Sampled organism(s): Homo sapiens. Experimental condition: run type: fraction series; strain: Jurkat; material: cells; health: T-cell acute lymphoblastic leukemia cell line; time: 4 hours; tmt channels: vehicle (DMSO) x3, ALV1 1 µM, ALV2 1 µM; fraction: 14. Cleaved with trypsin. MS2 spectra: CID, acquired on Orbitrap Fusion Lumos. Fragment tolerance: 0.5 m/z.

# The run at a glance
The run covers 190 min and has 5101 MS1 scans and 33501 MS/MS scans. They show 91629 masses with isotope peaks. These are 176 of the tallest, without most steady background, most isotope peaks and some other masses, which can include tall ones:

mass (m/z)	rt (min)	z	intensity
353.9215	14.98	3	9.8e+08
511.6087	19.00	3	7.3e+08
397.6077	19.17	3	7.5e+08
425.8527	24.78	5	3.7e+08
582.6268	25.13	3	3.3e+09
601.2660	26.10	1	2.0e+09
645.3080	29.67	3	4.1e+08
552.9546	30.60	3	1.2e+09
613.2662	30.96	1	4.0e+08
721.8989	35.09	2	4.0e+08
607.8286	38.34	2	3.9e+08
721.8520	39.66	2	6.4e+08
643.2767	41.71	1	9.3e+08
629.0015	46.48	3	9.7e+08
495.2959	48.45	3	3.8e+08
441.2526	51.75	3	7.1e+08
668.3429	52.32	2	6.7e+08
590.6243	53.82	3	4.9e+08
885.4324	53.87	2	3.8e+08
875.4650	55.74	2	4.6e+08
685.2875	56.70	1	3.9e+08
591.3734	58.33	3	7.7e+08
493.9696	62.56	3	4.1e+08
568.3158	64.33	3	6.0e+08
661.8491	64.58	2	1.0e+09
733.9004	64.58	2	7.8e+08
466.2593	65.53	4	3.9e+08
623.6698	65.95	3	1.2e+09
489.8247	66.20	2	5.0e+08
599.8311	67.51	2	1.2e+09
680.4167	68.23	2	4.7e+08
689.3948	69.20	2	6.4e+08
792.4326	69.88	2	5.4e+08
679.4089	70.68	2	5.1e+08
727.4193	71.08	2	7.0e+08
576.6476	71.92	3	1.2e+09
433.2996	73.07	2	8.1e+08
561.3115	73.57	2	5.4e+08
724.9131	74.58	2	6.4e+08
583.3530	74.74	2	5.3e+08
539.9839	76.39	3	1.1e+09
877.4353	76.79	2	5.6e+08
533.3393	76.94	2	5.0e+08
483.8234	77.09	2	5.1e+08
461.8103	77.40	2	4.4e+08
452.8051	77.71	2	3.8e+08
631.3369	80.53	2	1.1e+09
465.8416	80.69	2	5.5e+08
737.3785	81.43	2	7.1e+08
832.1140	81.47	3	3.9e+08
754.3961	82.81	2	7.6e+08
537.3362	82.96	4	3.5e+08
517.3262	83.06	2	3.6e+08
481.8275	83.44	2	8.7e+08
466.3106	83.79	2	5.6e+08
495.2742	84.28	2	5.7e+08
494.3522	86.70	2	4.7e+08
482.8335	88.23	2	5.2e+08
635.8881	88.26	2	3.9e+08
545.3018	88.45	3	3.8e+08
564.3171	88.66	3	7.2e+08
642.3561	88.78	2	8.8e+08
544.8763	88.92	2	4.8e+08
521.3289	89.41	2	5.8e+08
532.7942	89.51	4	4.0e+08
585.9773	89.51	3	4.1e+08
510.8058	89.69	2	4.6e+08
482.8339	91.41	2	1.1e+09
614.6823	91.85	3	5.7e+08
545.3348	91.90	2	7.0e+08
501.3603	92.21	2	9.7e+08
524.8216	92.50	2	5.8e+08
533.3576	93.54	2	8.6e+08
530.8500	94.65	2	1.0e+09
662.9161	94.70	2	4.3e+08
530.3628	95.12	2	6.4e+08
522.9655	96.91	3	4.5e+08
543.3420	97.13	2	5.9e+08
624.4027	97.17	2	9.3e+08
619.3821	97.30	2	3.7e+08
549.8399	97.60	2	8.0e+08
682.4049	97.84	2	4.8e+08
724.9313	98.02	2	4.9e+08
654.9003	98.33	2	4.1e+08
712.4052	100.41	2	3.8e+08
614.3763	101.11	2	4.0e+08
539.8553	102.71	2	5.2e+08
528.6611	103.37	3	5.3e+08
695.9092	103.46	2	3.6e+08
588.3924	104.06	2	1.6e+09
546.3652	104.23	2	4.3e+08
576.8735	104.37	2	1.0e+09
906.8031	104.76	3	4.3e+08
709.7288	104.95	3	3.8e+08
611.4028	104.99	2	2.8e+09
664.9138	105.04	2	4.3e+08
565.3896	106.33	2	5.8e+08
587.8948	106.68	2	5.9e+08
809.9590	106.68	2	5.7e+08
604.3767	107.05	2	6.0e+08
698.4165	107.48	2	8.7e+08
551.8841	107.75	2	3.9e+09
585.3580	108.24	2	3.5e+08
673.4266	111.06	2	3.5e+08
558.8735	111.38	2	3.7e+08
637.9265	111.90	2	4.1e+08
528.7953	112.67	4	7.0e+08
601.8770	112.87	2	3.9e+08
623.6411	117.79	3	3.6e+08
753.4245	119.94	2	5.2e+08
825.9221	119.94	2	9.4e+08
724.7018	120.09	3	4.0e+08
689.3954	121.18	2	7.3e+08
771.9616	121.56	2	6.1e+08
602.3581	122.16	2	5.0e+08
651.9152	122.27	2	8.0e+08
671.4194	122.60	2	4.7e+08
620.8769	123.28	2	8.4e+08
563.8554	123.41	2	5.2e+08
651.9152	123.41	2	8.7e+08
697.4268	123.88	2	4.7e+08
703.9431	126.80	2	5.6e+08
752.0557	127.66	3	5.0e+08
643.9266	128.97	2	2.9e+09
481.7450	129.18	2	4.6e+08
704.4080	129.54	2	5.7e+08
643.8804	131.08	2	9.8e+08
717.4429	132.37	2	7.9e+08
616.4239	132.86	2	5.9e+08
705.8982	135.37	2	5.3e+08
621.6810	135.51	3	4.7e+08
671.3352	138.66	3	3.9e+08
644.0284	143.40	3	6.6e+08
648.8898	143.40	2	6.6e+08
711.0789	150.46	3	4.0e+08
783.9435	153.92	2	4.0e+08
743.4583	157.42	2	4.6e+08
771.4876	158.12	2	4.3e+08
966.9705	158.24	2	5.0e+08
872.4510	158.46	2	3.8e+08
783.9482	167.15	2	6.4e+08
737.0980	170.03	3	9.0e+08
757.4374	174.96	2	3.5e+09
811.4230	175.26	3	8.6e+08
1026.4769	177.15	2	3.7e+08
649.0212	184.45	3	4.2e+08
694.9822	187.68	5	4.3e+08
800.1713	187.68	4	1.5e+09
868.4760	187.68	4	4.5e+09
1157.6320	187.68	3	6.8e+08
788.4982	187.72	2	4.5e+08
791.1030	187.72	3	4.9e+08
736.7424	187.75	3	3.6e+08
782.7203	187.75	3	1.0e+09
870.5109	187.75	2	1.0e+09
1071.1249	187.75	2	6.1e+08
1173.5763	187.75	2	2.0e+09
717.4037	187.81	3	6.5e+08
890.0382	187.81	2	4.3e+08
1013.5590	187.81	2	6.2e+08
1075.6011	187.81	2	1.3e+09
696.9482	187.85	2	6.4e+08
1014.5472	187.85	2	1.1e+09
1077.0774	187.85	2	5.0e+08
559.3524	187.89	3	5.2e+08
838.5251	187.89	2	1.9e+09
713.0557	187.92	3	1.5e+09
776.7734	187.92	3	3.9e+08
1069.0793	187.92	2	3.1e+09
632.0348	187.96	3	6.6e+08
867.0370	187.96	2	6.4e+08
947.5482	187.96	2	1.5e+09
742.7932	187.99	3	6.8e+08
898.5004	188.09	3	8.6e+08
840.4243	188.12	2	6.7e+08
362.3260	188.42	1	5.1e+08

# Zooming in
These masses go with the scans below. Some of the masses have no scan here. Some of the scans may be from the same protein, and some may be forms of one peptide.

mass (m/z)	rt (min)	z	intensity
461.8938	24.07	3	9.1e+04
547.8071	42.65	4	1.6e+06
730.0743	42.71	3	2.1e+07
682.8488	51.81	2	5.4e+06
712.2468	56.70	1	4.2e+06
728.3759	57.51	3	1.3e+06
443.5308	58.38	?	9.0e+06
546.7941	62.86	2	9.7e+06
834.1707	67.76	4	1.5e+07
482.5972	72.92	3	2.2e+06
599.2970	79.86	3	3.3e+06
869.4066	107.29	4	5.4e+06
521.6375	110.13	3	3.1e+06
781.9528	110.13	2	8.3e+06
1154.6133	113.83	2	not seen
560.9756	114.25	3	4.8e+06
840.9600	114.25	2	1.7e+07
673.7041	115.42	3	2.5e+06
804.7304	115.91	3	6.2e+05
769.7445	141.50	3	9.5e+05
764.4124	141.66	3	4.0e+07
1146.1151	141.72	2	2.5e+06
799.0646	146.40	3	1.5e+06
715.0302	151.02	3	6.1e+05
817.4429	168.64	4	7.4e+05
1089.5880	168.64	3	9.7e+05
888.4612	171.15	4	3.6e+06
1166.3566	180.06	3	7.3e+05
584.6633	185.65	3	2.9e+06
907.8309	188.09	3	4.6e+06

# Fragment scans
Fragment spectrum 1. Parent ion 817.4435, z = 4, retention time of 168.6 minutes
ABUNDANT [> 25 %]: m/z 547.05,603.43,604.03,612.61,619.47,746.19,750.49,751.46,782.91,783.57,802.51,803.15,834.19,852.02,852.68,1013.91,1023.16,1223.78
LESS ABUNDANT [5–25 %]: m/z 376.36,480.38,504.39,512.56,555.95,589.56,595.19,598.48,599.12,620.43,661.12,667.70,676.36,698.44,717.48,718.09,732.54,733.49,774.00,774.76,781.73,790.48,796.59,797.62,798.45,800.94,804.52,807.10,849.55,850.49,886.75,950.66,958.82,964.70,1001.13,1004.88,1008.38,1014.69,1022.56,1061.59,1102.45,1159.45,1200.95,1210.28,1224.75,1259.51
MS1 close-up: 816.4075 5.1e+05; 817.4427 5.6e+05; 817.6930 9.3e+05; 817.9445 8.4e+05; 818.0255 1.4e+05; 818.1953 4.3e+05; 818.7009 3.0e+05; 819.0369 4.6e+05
Suggested sequence: [+229.1629]-IHDSLNNSLPIGLVPTNSTNTVMDQK[+229.1629] [0.99]
Peak labels:
m/z 376.36: y1
m/z 504.39: y2
m/z 619.47: y3
m/z 750.49: y4
m/z 849.55: y5
m/z 950.66: y6
m/z 782.91: y12++
m/z 1022.56: y17++
m/z 480.38: b2
m/z 512.56: b7++
m/z 555.95: b8++
m/z 1223.78: b9
m/z 612.61: b9++
m/z 661.12: b10++
m/z 717.48: b11++
m/z 746.19: b12++
m/z 802.51: b13++
m/z 852.02: b14++
m/z 1008.38: b17++
m/z 1102.45: b19++
m/z 1159.45: b20++
m/z 1259.51: b22++
m/z 732.54: y4-H2O
m/z 1200.95: b21-H2O++
m/z 620.43: y3 isotope
m/z 751.46: y4 isotope
m/z 850.49: y5 isotope
m/z 1224.75: b9 isotope

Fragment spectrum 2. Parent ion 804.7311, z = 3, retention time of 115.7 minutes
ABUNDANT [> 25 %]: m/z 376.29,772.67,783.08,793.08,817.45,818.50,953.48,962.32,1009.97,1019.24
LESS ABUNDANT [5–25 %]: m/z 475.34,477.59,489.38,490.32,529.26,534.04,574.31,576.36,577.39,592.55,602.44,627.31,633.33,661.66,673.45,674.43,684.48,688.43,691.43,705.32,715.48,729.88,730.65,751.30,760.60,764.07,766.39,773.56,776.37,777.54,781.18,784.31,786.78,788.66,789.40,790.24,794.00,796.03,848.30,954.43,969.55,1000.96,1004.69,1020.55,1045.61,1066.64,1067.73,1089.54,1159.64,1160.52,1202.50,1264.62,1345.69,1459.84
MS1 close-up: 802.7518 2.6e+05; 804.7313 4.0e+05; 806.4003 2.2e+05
Suggested sequence: [+229.1629]-ESELEPMNGEIM[+15.9949]DDSLK[+229.1629] isolated at M+1 [0.98]
Peak labels:
m/z 376.29: y1
m/z 489.38: y2
m/z 576.36: y3
m/z 691.43: y4
m/z 953.48: y6
m/z 1066.64: y7
m/z 534.04: y7++
m/z 627.31: y9++
m/z 688.43: b4
m/z 817.45: b5
m/z 1045.61: b7
m/z 1159.64: b8
m/z 1345.69: b10
m/z 729.88: b11++
m/z 962.32: b15++
m/z 673.45: b10++ or y4-H2O
m/z 577.39: y3 isotope
m/z 818.50: b5 isotope
m/z 954.43: y6 isotope
m/z 1067.73: y7 isotope
m/z 1160.52: b8 isotope

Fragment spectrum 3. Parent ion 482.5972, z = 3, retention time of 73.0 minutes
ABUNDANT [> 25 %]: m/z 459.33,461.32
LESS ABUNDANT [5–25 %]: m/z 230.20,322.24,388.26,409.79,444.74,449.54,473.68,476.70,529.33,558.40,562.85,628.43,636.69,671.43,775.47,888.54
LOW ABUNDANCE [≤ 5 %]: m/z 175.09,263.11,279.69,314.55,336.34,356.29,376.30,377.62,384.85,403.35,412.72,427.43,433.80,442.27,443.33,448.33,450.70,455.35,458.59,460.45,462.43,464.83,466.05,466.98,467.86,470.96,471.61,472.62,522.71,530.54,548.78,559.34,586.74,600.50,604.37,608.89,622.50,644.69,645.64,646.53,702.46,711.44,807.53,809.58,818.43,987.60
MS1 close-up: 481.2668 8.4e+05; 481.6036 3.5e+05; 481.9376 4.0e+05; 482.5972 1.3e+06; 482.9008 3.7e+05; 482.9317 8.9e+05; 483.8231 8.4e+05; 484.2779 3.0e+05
Suggested sequence: [+229.1629]-PSDVM[+15.9949]LVHFR [0.99]
Peak labels:
m/z 175.09: y1
m/z 322.24: y2
m/z 459.33: y3
m/z 230.20: y3++
m/z 558.40: y4
m/z 279.69: y4++
m/z 671.43: y5
m/z 336.34: y5++
m/z 818.43: y6
m/z 409.79: y6++
m/z 529.33: b3
m/z 628.43: b4
m/z 775.47: b5
m/z 388.26: b5++
m/z 888.54: b6
m/z 987.60: b7
m/z 562.85: b8++
m/z 636.69: b9++
m/z 476.70: precursor-H2O+++
m/z 460.45: y3 isotope
m/z 559.34: y4 isotope

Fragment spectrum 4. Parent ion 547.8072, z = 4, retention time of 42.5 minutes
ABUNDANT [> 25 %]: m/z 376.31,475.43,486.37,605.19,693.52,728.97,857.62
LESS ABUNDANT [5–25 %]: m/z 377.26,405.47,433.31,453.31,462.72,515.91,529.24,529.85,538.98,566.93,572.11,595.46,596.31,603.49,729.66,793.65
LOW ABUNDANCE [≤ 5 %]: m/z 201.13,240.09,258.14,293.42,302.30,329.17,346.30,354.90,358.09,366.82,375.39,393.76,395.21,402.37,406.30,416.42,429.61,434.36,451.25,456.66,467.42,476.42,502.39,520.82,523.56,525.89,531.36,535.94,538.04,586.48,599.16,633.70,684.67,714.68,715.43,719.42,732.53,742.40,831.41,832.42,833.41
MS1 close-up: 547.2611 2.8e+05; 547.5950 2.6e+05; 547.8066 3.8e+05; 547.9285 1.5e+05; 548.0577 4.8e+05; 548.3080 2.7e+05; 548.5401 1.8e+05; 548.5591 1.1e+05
Suggested sequence: [+229.1629]-GEDK[+229.1629]DEGPVAEQVK[+229.1629] [0.99]
Peak labels:
m/z 376.31: y1
m/z 475.43: y2
m/z 603.49: y3
m/z 732.53: y4
m/z 529.24: y8++
m/z 531.36: b3
m/z 595.46: b7++
m/z 693.52: b9++
m/z 728.97: b10++
m/z 793.65: b11++
m/z 857.62: b12++
m/z 377.26: y1 isotope
m/z 476.42: y2 isotope

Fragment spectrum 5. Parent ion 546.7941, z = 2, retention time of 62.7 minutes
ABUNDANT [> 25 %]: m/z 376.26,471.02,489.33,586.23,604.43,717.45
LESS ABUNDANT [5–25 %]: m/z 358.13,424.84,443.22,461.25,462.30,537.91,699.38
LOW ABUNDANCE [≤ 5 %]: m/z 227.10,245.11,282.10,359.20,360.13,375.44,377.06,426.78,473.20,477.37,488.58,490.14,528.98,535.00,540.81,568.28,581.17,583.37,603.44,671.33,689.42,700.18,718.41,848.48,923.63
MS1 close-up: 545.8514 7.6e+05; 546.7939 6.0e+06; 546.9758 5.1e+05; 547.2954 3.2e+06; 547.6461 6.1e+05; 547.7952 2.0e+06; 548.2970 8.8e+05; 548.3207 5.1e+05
Suggested sequence: EDMIDIK[+229.1629] [0.98]
Peak labels:
m/z 604.43: y3
m/z 717.45: y4
m/z 848.48: y5
m/z 424.84: y5++
m/z 245.11: b2
m/z 358.13: b3-H2O
m/z 586.23: b5-H2O
m/z 699.38: b6-H2O
m/z 461.25: a4
m/z 689.42: a6
m/z 376.26: y1 or b3
m/z 489.33: y2 or b4
m/z 537.91: precursor-H2O++
m/z 700.18: b6-H2O isotope
m/z 718.41: y4 isotope

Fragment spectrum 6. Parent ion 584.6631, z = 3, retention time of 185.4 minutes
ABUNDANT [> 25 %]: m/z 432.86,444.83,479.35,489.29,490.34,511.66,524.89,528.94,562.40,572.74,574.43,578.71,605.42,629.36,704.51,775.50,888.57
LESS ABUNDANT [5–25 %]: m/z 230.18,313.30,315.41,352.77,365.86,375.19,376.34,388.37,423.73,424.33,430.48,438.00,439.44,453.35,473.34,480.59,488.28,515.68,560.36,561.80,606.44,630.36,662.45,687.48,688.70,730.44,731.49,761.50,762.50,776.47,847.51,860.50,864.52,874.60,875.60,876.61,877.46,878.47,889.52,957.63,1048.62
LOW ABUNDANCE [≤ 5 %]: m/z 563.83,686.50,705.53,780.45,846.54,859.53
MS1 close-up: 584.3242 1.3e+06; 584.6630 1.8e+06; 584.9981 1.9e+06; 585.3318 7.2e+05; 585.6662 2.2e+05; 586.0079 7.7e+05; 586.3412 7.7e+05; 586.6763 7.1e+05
Suggested sequence: [+229.1629]-FDLGIIC[+57.0215]VDNK[+229.1629] [0.99]
Peak labels:
m/z 376.34: y1
m/z 490.34: y2
m/z 704.51: y4
m/z 352.77: y4++
m/z 864.52: y5
m/z 432.86: y5++
m/z 489.29: y6++
m/z 662.45: b4
m/z 775.50: b5
m/z 388.37: b5++
m/z 888.57: b6
m/z 444.83: b6++
m/z 1048.62: b7
m/z 524.89: b7++
m/z 473.34: y2-NH3
m/z 686.50: y4-H2O
m/z 687.48: y4-NH3
m/z 846.54: y5-H2O
m/z 847.51: y5-NH3
m/z 423.73: y5-H2O++
m/z 574.43: y8++ or b8++
m/z 605.42: y3 or b3
m/z 578.71: precursor-H2O+++
m/z 705.53: y4 isotope
m/z 776.47: b5 isotope
m/z 889.52: b6 isotope

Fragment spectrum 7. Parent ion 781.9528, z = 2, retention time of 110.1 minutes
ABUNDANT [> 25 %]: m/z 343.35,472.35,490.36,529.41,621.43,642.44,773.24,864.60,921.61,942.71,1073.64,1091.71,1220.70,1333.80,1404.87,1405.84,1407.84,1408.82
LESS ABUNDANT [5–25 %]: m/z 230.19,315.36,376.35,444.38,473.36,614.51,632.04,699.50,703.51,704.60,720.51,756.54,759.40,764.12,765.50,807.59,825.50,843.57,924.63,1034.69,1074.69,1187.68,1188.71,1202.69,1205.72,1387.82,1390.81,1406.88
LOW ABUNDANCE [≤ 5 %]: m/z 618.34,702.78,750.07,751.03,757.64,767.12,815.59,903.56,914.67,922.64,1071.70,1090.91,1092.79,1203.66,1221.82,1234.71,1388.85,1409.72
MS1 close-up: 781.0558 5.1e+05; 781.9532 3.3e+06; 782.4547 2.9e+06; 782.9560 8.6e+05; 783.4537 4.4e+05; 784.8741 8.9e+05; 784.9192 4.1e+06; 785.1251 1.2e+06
Suggested sequence: [+229.1629]-IEGLGGSVMNK[+229.1629] [0.99]
Peak labels:
m/z 376.35: y1
m/z 490.36: y2
m/z 621.43: y3
m/z 720.51: y4
m/z 807.59: y5
m/z 864.60: y6
m/z 921.61: y7
m/z 1034.69: y8
m/z 1091.71: y9
m/z 1220.70: y10
m/z 343.35: b1
m/z 472.35: b2
m/z 529.41: b3
m/z 642.44: b4
m/z 699.50: b5
m/z 756.54: b6
m/z 843.57: b7
m/z 942.71: b8
m/z 1073.64: b9
m/z 1187.68: b10
m/z 703.51: y4-NH3
m/z 903.56: y7-H2O
m/z 1202.69: y10-H2O
m/z 825.50: b7-H2O
m/z 924.63: b8-H2O
m/z 315.36: a1
m/z 444.38: a2
m/z 614.51: a4
m/z 815.59: a7
m/z 914.67: a8
m/z 773.24: precursor-H2O++
m/z 757.64: b6 isotope
m/z 922.64: y7 isotope
m/z 1092.79: y9 isotope
m/z 1188.71: b10 isotope
m/z 1221.82: y10 isotope

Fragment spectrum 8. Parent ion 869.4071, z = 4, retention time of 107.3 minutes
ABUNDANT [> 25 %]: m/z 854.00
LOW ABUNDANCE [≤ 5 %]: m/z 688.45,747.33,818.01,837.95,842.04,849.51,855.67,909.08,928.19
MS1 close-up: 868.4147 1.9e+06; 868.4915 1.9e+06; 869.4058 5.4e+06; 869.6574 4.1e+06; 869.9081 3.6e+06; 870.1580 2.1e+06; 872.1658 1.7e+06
Suggested sequence: no confident match

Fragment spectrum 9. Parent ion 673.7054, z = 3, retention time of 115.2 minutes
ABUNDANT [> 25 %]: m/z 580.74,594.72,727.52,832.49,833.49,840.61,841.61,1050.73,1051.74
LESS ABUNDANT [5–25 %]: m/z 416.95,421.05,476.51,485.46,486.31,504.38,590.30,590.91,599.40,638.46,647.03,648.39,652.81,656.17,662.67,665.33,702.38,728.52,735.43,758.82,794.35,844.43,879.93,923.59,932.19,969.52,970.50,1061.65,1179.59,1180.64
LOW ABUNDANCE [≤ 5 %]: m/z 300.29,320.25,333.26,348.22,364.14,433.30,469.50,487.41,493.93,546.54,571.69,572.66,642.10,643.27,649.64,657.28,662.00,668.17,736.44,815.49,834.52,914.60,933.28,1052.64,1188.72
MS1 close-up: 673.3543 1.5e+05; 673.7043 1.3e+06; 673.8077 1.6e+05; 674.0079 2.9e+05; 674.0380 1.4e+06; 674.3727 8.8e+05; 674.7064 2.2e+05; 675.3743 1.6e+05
Suggested sequence: [+229.1629]-QQLQLPLHPSWEASR [0.99]
Peak labels:
m/z 333.26: y3
m/z 648.39: y5
m/z 735.43: y6
m/z 832.49: y7
m/z 416.95: y7++
m/z 969.52: y8
m/z 485.46: y8++
m/z 1179.59: y10
m/z 590.30: y10++
m/z 647.03: y11++
m/z 599.40: b3
m/z 727.52: b4
m/z 840.61: b5
m/z 421.05: b5++
m/z 1050.73: b7
m/z 594.72: b8++
m/z 844.43: b12++
m/z 815.49: y7-NH3
m/z 476.51: y8-H2O++
m/z 728.52: b4 isotope
m/z 736.44: y6 isotope
m/z 841.61: b5 isotope

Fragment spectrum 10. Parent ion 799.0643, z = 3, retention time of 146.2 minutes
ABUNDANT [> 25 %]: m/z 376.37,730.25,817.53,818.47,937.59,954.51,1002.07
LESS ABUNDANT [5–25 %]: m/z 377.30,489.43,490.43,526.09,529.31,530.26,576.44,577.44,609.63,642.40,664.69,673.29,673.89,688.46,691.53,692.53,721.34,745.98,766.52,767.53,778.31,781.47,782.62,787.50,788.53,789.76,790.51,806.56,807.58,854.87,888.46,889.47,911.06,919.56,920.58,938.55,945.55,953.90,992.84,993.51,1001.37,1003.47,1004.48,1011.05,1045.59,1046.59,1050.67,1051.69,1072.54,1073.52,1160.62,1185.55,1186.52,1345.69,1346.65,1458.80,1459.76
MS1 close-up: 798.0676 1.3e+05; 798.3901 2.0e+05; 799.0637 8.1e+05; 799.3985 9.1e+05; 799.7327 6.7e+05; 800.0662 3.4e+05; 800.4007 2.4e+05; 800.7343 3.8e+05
Suggested sequence: [+229.1629]-ESELEPMNGEIMDDSLK[+229.1629] [0.99]
Peak labels:
m/z 376.37: y1
m/z 489.43: y2
m/z 576.44: y3
m/z 691.53: y4
m/z 806.56: y5
m/z 937.59: y6
m/z 1050.67: y7
m/z 526.09: y7++
m/z 911.06: y14++
m/z 688.46: b4
m/z 817.53: b5
m/z 1045.59: b7
m/z 1345.69: b10
m/z 673.29: b10++
m/z 1458.80: b11
m/z 730.25: b11++
m/z 919.56: y6-H2O
m/z 377.30: y1 isotope
m/z 490.43: y2 isotope
m/z 577.44: y3 isotope
m/z 692.53: y4 isotope
m/z 818.47: b5 isotope
m/z 938.55: y6 isotope
m/z 1051.69: y7 isotope

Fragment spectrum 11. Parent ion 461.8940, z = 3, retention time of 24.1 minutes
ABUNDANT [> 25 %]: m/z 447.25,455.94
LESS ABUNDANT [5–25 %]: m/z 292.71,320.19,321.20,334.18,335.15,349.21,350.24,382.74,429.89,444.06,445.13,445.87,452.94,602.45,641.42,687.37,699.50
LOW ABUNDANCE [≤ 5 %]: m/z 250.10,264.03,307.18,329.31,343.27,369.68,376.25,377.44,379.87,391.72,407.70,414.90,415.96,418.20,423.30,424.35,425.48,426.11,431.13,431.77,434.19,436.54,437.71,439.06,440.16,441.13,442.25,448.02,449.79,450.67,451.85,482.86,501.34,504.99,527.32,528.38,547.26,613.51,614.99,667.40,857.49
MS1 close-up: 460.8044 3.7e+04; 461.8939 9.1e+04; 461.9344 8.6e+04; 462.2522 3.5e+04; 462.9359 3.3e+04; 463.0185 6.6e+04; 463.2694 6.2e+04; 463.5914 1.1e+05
Suggested sequence: [+229.1629]-C[+57.0215]HGIGEYYR [0.30]; other [0.70]
Peak labels:
m/z 687.37: y5
m/z 292.71: b3++
m/z 349.21: b4++
m/z 320.19: y2-H2O
m/z 321.20: y2-NH3
m/z 455.94: precursor-H2O+++

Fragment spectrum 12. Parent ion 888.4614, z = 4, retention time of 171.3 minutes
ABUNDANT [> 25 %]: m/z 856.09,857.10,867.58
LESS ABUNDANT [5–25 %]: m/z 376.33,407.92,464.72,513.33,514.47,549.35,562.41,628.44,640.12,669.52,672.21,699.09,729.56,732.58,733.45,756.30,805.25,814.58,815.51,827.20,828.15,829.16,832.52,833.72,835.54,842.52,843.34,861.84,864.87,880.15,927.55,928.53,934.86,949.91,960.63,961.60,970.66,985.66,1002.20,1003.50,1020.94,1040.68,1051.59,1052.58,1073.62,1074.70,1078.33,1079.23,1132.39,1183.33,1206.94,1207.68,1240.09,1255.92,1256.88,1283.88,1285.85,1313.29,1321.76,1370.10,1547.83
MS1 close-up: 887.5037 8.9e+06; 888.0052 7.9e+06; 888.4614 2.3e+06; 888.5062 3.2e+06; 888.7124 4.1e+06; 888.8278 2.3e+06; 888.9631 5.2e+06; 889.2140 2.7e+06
Suggested sequence: [+229.1629]-TAFPSVQINTEEHVDAADQEVILWDHK[+229.1629] [0.99]
Peak labels:
m/z 376.33: y1
m/z 513.33: y2
m/z 628.44: y3
m/z 814.58: y4
m/z 407.92: y4++
m/z 927.55: y5
m/z 1040.68: y6
m/z 699.09: y9++
m/z 934.86: y14++
m/z 1003.50: y15++
m/z 1132.39: y17++
m/z 549.35: b3
m/z 733.45: b5
m/z 832.52: b6
m/z 960.63: b7
m/z 1073.62: b8
m/z 842.52: b13++
m/z 949.91: b15++
m/z 1020.94: b17++
m/z 1078.33: b18++
m/z 1206.94: b20++
m/z 514.47: y2 isotope
m/z 928.53: y5 isotope
m/z 961.60: b7 isotope

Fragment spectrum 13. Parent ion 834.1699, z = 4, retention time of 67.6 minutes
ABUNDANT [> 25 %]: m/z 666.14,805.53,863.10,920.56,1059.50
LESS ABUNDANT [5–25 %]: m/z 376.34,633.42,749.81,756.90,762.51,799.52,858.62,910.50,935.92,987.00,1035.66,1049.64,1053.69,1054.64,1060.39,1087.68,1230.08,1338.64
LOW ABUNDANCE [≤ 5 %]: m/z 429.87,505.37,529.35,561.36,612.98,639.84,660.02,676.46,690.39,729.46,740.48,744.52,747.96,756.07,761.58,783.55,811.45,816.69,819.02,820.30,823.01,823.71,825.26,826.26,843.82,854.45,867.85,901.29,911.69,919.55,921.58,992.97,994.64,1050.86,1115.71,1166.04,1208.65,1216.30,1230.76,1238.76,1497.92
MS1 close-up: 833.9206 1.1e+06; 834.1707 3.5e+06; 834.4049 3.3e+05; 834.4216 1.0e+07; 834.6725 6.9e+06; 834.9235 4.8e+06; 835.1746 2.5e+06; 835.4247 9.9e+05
Suggested sequence: [+229.1629]-GIEFEDESSDRDARPALETQPQQEK[+229.1629] [0.99]
Peak labels:
m/z 376.34: y1
m/z 505.37: y2
m/z 633.42: y3
m/z 761.58: y4
m/z 858.62: y5
m/z 429.87: y5++
m/z 1087.68: y7
m/z 1497.92: y11
m/z 863.10: y13++
m/z 666.14: y15+++
m/z 762.51: y18+++
m/z 529.35: b3
m/z 676.46: b4
m/z 1049.64: b7
m/z 1338.64: b10
m/z 747.96: b11++
m/z 1059.50: b17++
m/z 1238.76: b20++
m/z 799.52: y19-H2O+++
m/z 749.81: b18+++ or y11++
m/z 805.53: b5 or b12++
m/z 920.56: b6 or y14++

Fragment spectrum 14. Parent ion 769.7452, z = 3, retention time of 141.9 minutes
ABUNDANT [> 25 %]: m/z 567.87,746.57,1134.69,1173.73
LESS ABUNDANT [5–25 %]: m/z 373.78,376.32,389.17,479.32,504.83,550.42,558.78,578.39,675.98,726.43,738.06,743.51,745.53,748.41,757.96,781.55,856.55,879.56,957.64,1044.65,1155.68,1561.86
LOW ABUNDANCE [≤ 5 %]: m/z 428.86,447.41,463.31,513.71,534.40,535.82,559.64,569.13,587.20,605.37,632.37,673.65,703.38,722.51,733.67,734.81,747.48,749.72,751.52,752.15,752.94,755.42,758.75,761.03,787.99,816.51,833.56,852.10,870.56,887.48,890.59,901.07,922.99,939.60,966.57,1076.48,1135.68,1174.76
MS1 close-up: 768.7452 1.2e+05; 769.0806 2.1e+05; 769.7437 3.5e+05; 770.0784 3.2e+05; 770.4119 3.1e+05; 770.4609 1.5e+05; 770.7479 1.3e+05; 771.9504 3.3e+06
Suggested sequence: [+229.1629]-EVDGLLTSEPM[+15.9949]GSPVSSK[+229.1629] [0.99]
Peak labels:
m/z 376.32: y1
m/z 463.31: y2
m/z 550.42: y3
m/z 746.57: y5
m/z 373.78: y5++
m/z 833.56: y6
m/z 890.59: y7
m/z 1134.69: y9
m/z 567.87: y9++
m/z 675.98: y11++
m/z 743.51: b5
m/z 856.55: b6
m/z 957.64: b7
m/z 479.32: b7++
m/z 1044.65: b8
m/z 1173.73: b9
m/z 738.06: b12++
m/z 1561.86: b13
m/z 781.55: b13++
m/z 879.56: b15++
m/z 922.99: b16++
m/z 816.51: y6-NH3
m/z 939.60: b7-H2O
m/z 1155.68: b9-H2O
m/z 578.39: b9-H2O++
m/z 870.56: b15-H2O++
m/z 747.48: y5 isotope
m/z 1135.68: y9 isotope
m/z 1174.76: b9 isotope

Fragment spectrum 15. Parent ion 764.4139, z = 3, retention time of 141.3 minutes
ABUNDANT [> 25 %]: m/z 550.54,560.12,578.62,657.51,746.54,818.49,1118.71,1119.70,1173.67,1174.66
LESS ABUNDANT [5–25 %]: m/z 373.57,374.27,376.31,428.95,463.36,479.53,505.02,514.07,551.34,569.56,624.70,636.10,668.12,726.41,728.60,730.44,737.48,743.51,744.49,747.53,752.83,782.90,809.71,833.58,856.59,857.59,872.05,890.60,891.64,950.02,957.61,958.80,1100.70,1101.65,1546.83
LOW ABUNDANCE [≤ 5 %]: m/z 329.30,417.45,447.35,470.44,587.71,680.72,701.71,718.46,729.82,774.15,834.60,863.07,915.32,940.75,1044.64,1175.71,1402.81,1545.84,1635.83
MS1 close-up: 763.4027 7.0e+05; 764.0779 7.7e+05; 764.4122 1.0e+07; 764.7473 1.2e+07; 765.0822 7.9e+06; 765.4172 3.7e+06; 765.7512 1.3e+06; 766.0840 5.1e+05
Relative to scan 14, the neutral mass is about 15.99 Da lighter. The peaks in common include that scan's b8, b9, y1, y2, y3, y5, y6 and y7. Moved by the same mass, divided by the ion's charge: scan 14's b13 to 1545.84, y9 to 1118.71, y9++ to 560.12, y11++ to 668.12.
Suggested sequence: [+229.1629]-EVDGLLTSEPMGSPVSSK[+229.1629] [0.99]
Peak labels:
m/z 376.31: y1
m/z 463.36: y2
m/z 550.54: y3
m/z 746.54: y5
m/z 833.58: y6
m/z 417.45: y6++
m/z 890.60: y7
m/z 1118.71: y9
m/z 560.12: y9++
m/z 624.70: y10++
m/z 668.12: y11++
m/z 718.46: y12++
m/z 743.51: b5
m/z 856.59: b6
m/z 428.95: b6++
m/z 957.61: b7
m/z 479.53: b7++
m/z 1044.64: b8
m/z 1173.67: b9
m/z 636.10: b10++
m/z 1545.84: b13
m/z 958.80: b17++
m/z 728.60: y5-H2O
m/z 1100.70: y9-H2O
m/z 578.62: b9-H2O++
m/z 744.49: b5 isotope
m/z 747.53: y5 isotope
m/z 834.60: y6 isotope
m/z 857.59: b6 isotope

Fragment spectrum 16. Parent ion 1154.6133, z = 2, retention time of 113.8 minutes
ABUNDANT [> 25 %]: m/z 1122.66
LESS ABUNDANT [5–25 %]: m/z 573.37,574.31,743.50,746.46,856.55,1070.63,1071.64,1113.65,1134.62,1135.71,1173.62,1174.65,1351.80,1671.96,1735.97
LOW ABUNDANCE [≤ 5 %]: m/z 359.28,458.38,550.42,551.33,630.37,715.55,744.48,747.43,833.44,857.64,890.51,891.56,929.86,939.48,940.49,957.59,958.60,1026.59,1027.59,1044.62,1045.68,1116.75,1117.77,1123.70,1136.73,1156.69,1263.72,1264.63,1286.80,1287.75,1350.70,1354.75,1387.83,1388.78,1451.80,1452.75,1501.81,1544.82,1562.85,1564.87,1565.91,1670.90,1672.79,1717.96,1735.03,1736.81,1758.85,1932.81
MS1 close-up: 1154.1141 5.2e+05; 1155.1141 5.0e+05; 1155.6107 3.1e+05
Suggested sequence: [+229.1629]-EVDGLLTSEPM[+15.9949]GSPVSSK[+229.1629] isolated at M+1 [0.99]
Peak labels:
m/z 550.42: y3
m/z 746.46: y5
m/z 1134.62: y9
m/z 1263.72: y10
m/z 1350.70: y11
m/z 1451.80: y12
m/z 1735.03: y15
m/z 458.38: b2
m/z 573.37: b3
m/z 630.37: b4
m/z 743.50: b5
m/z 856.55: b6
m/z 957.59: b7
m/z 1044.62: b8
m/z 1173.62: b9
m/z 1717.96: y15-NH3
m/z 1026.59: b8-H2O
m/z 574.31: b3 isotope
m/z 747.43: y5 isotope
m/z 857.64: b6 isotope
m/z 958.60: b7 isotope
m/z 1027.59: b8-H2O isotope
m/z 1045.68: b8 isotope
m/z 1264.63: y10 isotope

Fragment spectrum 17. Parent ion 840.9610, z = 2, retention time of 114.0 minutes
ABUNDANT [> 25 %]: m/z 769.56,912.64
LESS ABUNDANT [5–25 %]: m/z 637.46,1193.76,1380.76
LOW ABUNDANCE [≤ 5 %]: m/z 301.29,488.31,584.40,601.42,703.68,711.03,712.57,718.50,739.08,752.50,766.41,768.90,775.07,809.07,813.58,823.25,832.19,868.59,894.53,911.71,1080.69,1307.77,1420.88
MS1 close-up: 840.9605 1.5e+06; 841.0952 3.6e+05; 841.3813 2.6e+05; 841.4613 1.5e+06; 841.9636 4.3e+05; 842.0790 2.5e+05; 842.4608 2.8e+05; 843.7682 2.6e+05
Suggested sequence: [+229.1629]-APGEQTVPALNLQN [0.99]
Peak labels:
m/z 488.31: y4
m/z 601.42: y5
m/z 769.56: y7
m/z 1380.76: y13
m/z 301.29: b1
m/z 813.58: b6
m/z 912.64: b7
m/z 1193.76: b10
m/z 1307.77: b11
m/z 1420.88: b12
m/z 752.50: y7-NH3
m/z 894.53: b7-H2O

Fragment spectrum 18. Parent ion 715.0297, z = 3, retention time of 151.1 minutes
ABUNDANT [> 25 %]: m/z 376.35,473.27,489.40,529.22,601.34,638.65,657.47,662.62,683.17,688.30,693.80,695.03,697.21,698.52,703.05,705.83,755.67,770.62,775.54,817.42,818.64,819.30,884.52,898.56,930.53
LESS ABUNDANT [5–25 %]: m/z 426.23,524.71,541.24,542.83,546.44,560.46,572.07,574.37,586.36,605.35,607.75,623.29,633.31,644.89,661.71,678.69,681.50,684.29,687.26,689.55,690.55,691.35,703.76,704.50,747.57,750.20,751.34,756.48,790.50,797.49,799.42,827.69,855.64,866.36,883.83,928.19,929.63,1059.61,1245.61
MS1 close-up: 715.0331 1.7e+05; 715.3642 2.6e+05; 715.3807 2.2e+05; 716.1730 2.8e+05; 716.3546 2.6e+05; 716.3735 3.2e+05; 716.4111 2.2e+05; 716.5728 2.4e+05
Suggested sequence: [+229.1629]-EINALQWEIEFDHNR [0.99]
Peak labels:
m/z 426.23: y3
m/z 541.24: y4
m/z 688.30: y5
m/z 817.42: y6
m/z 930.53: y7
m/z 1059.61: y8
m/z 1245.61: y9
m/z 623.29: y9++
m/z 687.26: y10++
m/z 586.36: b3
m/z 657.47: b4
m/z 770.62: b5
m/z 898.56: b6
m/z 542.83: b7++
m/z 928.19: b13++
m/z 799.42: y6-H2O

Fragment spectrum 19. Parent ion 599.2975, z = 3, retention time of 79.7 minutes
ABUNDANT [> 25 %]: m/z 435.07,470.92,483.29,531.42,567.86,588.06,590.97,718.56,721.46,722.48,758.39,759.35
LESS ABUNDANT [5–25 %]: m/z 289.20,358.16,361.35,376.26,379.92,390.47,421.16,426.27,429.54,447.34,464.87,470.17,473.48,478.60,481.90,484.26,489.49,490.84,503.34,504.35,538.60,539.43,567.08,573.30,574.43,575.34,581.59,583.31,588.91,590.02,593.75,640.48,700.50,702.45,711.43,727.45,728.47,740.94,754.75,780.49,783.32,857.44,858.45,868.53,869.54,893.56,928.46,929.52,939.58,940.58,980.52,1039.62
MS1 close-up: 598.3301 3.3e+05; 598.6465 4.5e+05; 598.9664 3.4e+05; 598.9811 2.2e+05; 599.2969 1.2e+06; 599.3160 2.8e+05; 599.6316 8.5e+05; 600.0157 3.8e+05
Suggested sequence: [+229.1629]-SSVAFFAVC[+57.0215]DGHGGR [0.99]
Peak labels:
m/z 289.20: y3
m/z 426.27: y4
m/z 483.29: y5
m/z 758.39: y7
m/z 379.92: y7++
m/z 857.44: y8
m/z 429.54: y8++
m/z 928.46: y9
m/z 464.87: y9++
m/z 538.60: y10++
m/z 503.34: b3
m/z 574.43: b4
m/z 721.46: b5
m/z 868.53: b6
m/z 939.58: b7
m/z 754.75: b12++
m/z 590.97: b9-H2O++
m/z 376.26: a2
m/z 484.26: y5 isotope
m/z 575.34: b4 isotope

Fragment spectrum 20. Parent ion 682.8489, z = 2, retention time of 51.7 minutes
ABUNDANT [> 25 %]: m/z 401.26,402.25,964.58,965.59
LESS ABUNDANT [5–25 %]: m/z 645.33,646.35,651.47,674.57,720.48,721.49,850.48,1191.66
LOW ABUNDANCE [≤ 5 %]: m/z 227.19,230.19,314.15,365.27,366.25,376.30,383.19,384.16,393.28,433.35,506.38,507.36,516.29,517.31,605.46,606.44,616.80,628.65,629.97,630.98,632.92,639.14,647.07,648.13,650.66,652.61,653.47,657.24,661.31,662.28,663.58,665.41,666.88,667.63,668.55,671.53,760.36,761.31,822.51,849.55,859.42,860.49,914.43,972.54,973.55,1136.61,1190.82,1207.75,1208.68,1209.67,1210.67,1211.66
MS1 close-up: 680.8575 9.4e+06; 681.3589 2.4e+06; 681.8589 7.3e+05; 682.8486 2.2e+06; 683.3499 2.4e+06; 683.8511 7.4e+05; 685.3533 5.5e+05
Suggested sequence: [+229.1629]-YLVDEDPER [0.99]
Peak labels:
m/z 401.26: y3
m/z 516.29: y4
m/z 645.33: y5
m/z 393.28: b1
m/z 506.38: b2
m/z 605.46: b3
m/z 720.48: b4
m/z 849.55: b5
m/z 964.58: b6
m/z 383.19: y3-H2O
m/z 384.16: y3-NH3
m/z 517.31: y4 isotope

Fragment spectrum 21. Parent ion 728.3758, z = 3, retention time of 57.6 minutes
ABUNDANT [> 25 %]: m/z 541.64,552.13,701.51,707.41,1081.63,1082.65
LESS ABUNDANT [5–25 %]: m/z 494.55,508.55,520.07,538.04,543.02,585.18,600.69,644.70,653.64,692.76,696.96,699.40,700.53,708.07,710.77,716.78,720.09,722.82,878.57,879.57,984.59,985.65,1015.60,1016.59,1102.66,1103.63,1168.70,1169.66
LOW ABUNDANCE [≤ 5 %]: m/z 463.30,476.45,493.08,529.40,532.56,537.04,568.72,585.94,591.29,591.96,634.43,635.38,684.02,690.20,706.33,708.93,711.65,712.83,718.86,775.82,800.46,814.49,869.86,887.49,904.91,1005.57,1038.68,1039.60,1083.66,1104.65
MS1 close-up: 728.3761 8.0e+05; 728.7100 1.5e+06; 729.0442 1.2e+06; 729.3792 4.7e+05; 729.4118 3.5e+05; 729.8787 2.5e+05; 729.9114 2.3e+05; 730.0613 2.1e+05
Suggested sequence: [+229.1629]-AM[+15.9949]VSPFHSPPSTPSSPGVR [0.90]
Peak labels:
m/z 699.40: y7
m/z 800.46: y8
m/z 887.49: y9
m/z 984.59: y10
m/z 1081.63: y11
m/z 541.64: y11++
m/z 1168.70: y12
m/z 585.18: y12++
m/z 634.43: b4
m/z 878.57: b6
m/z 1015.60: b7
m/z 508.55: b7++
m/z 1102.66: b8
m/z 552.13: b8++
m/z 529.40: b3-H2O
m/z 722.82: precursor-H2O+++
m/z 879.57: b6 isotope

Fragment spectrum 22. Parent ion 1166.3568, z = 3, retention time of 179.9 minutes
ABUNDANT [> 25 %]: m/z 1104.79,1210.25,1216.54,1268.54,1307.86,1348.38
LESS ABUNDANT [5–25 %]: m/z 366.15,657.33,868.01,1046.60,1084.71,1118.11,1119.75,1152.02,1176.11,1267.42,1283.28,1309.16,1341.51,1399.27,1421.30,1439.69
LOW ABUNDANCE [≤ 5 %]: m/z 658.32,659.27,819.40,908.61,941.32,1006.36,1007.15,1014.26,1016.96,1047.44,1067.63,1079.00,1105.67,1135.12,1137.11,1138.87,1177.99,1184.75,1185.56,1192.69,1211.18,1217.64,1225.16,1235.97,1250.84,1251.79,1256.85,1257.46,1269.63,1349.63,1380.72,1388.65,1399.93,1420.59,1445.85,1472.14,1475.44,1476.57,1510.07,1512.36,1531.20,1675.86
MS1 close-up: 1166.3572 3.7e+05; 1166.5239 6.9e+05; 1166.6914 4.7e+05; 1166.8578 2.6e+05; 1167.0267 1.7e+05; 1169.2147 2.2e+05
Suggested sequence: unknown

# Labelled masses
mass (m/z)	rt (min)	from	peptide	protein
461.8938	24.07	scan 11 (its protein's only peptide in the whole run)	[+229.1629]-C[+57.0215]HGIGEYYR (only a guess)	SLC25A51 (or a close relative), if the peptide is right (rests on one peptide)
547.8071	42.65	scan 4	[+229.1629]-GEDK[+229.1629]DEGPVAEQVK[+229.1629]	ATXN2L
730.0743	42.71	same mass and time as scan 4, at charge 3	[+229.1629]-GEDK[+229.1629]DEGPVAEQVK[+229.1629]	ATXN2L
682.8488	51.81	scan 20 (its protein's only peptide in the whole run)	[+229.1629]-YLVDEDPER	CHST14 (rests on one peptide)
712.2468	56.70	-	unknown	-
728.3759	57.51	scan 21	[+229.1629]-AM[+15.9949]VSPFHSPPSTPSSPGVR	RCSD1
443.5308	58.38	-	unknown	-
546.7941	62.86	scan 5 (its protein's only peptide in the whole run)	EDMIDIK[+229.1629]	RAB6A (rests on one peptide)
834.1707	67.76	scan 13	[+229.1629]-GIEFEDESSDRDARPALETQPQQEK[+229.1629]	FAM169A
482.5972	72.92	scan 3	[+229.1629]-PSDVM[+15.9949]LVHFR	ATXN2L
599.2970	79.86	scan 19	[+229.1629]-SSVAFFAVC[+57.0215]DGHGGR	PPM1D
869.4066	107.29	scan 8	unknown	-
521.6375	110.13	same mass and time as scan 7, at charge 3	[+229.1629]-IEGLGGSVMNK[+229.1629]	PPM1D
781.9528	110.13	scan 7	[+229.1629]-IEGLGGSVMNK[+229.1629]	PPM1D
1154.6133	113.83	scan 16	[+229.1629]-EVDGLLTSEPM[+15.9949]GSPVSSK[+229.1629] isolated at M+1	ATXN2L
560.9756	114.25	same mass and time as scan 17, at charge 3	[+229.1629]-APGEQTVPALNLQN	SUPT16H
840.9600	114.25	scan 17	[+229.1629]-APGEQTVPALNLQN	SUPT16H
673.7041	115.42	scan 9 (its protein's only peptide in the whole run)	[+229.1629]-QQLQLPLHPSWEASR	SRFBP1 (rests on one peptide)
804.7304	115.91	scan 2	[+229.1629]-ESELEPMNGEIM[+15.9949]DDSLK[+229.1629] isolated at M+1	FAM169A
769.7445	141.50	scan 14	[+229.1629]-EVDGLLTSEPM[+15.9949]GSPVSSK[+229.1629]	ATXN2L
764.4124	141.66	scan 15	[+229.1629]-EVDGLLTSEPMGSPVSSK[+229.1629]	ATXN2L
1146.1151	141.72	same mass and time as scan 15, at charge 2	[+229.1629]-EVDGLLTSEPMGSPVSSK[+229.1629]	ATXN2L
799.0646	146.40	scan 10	[+229.1629]-ESELEPMNGEIMDDSLK[+229.1629]	FAM169A
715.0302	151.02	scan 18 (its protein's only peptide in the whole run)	[+229.1629]-EINALQWEIEFDHNR	CCDC125 (rests on one peptide)
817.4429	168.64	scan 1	[+229.1629]-IHDSLNNSLPIGLVPTNSTNTVMDQK[+229.1629]	PPM1D
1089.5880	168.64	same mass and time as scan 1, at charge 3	[+229.1629]-IHDSLNNSLPIGLVPTNSTNTVMDQK[+229.1629]	PPM1D
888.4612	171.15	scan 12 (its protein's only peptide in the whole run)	[+229.1629]-TAFPSVQINTEEHVDAADQEVILWDHK[+229.1629]	BPNT2 (rests on one peptide)
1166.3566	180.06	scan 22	unknown	-
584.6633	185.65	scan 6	[+229.1629]-FDLGIIC[+57.0215]VDNK[+229.1629]	YBEY
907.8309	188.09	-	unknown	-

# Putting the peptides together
- Scans 1, 7 and 19: 3 peptides of Protein phosphatase 1D (PPM1D, O15297). These scans cover residues 96-110, 228-238 and 486-511 of its 605 residues.
- Scans 2, 10 and 13: 2 peptides of Soluble lamin-associated protein of 75 kDa (FAM169A, Q9Y6X4). These scans cover residues 391-415 and 421-437 of its 670 residues.
- Scans 3, 4, 14, 15 and 16: 3 peptides of Ataxin-2-like protein (ATXN2L, Q8WWM7). These scans cover residues 187-196, 582-599 and 642-655 of its 1075 residues.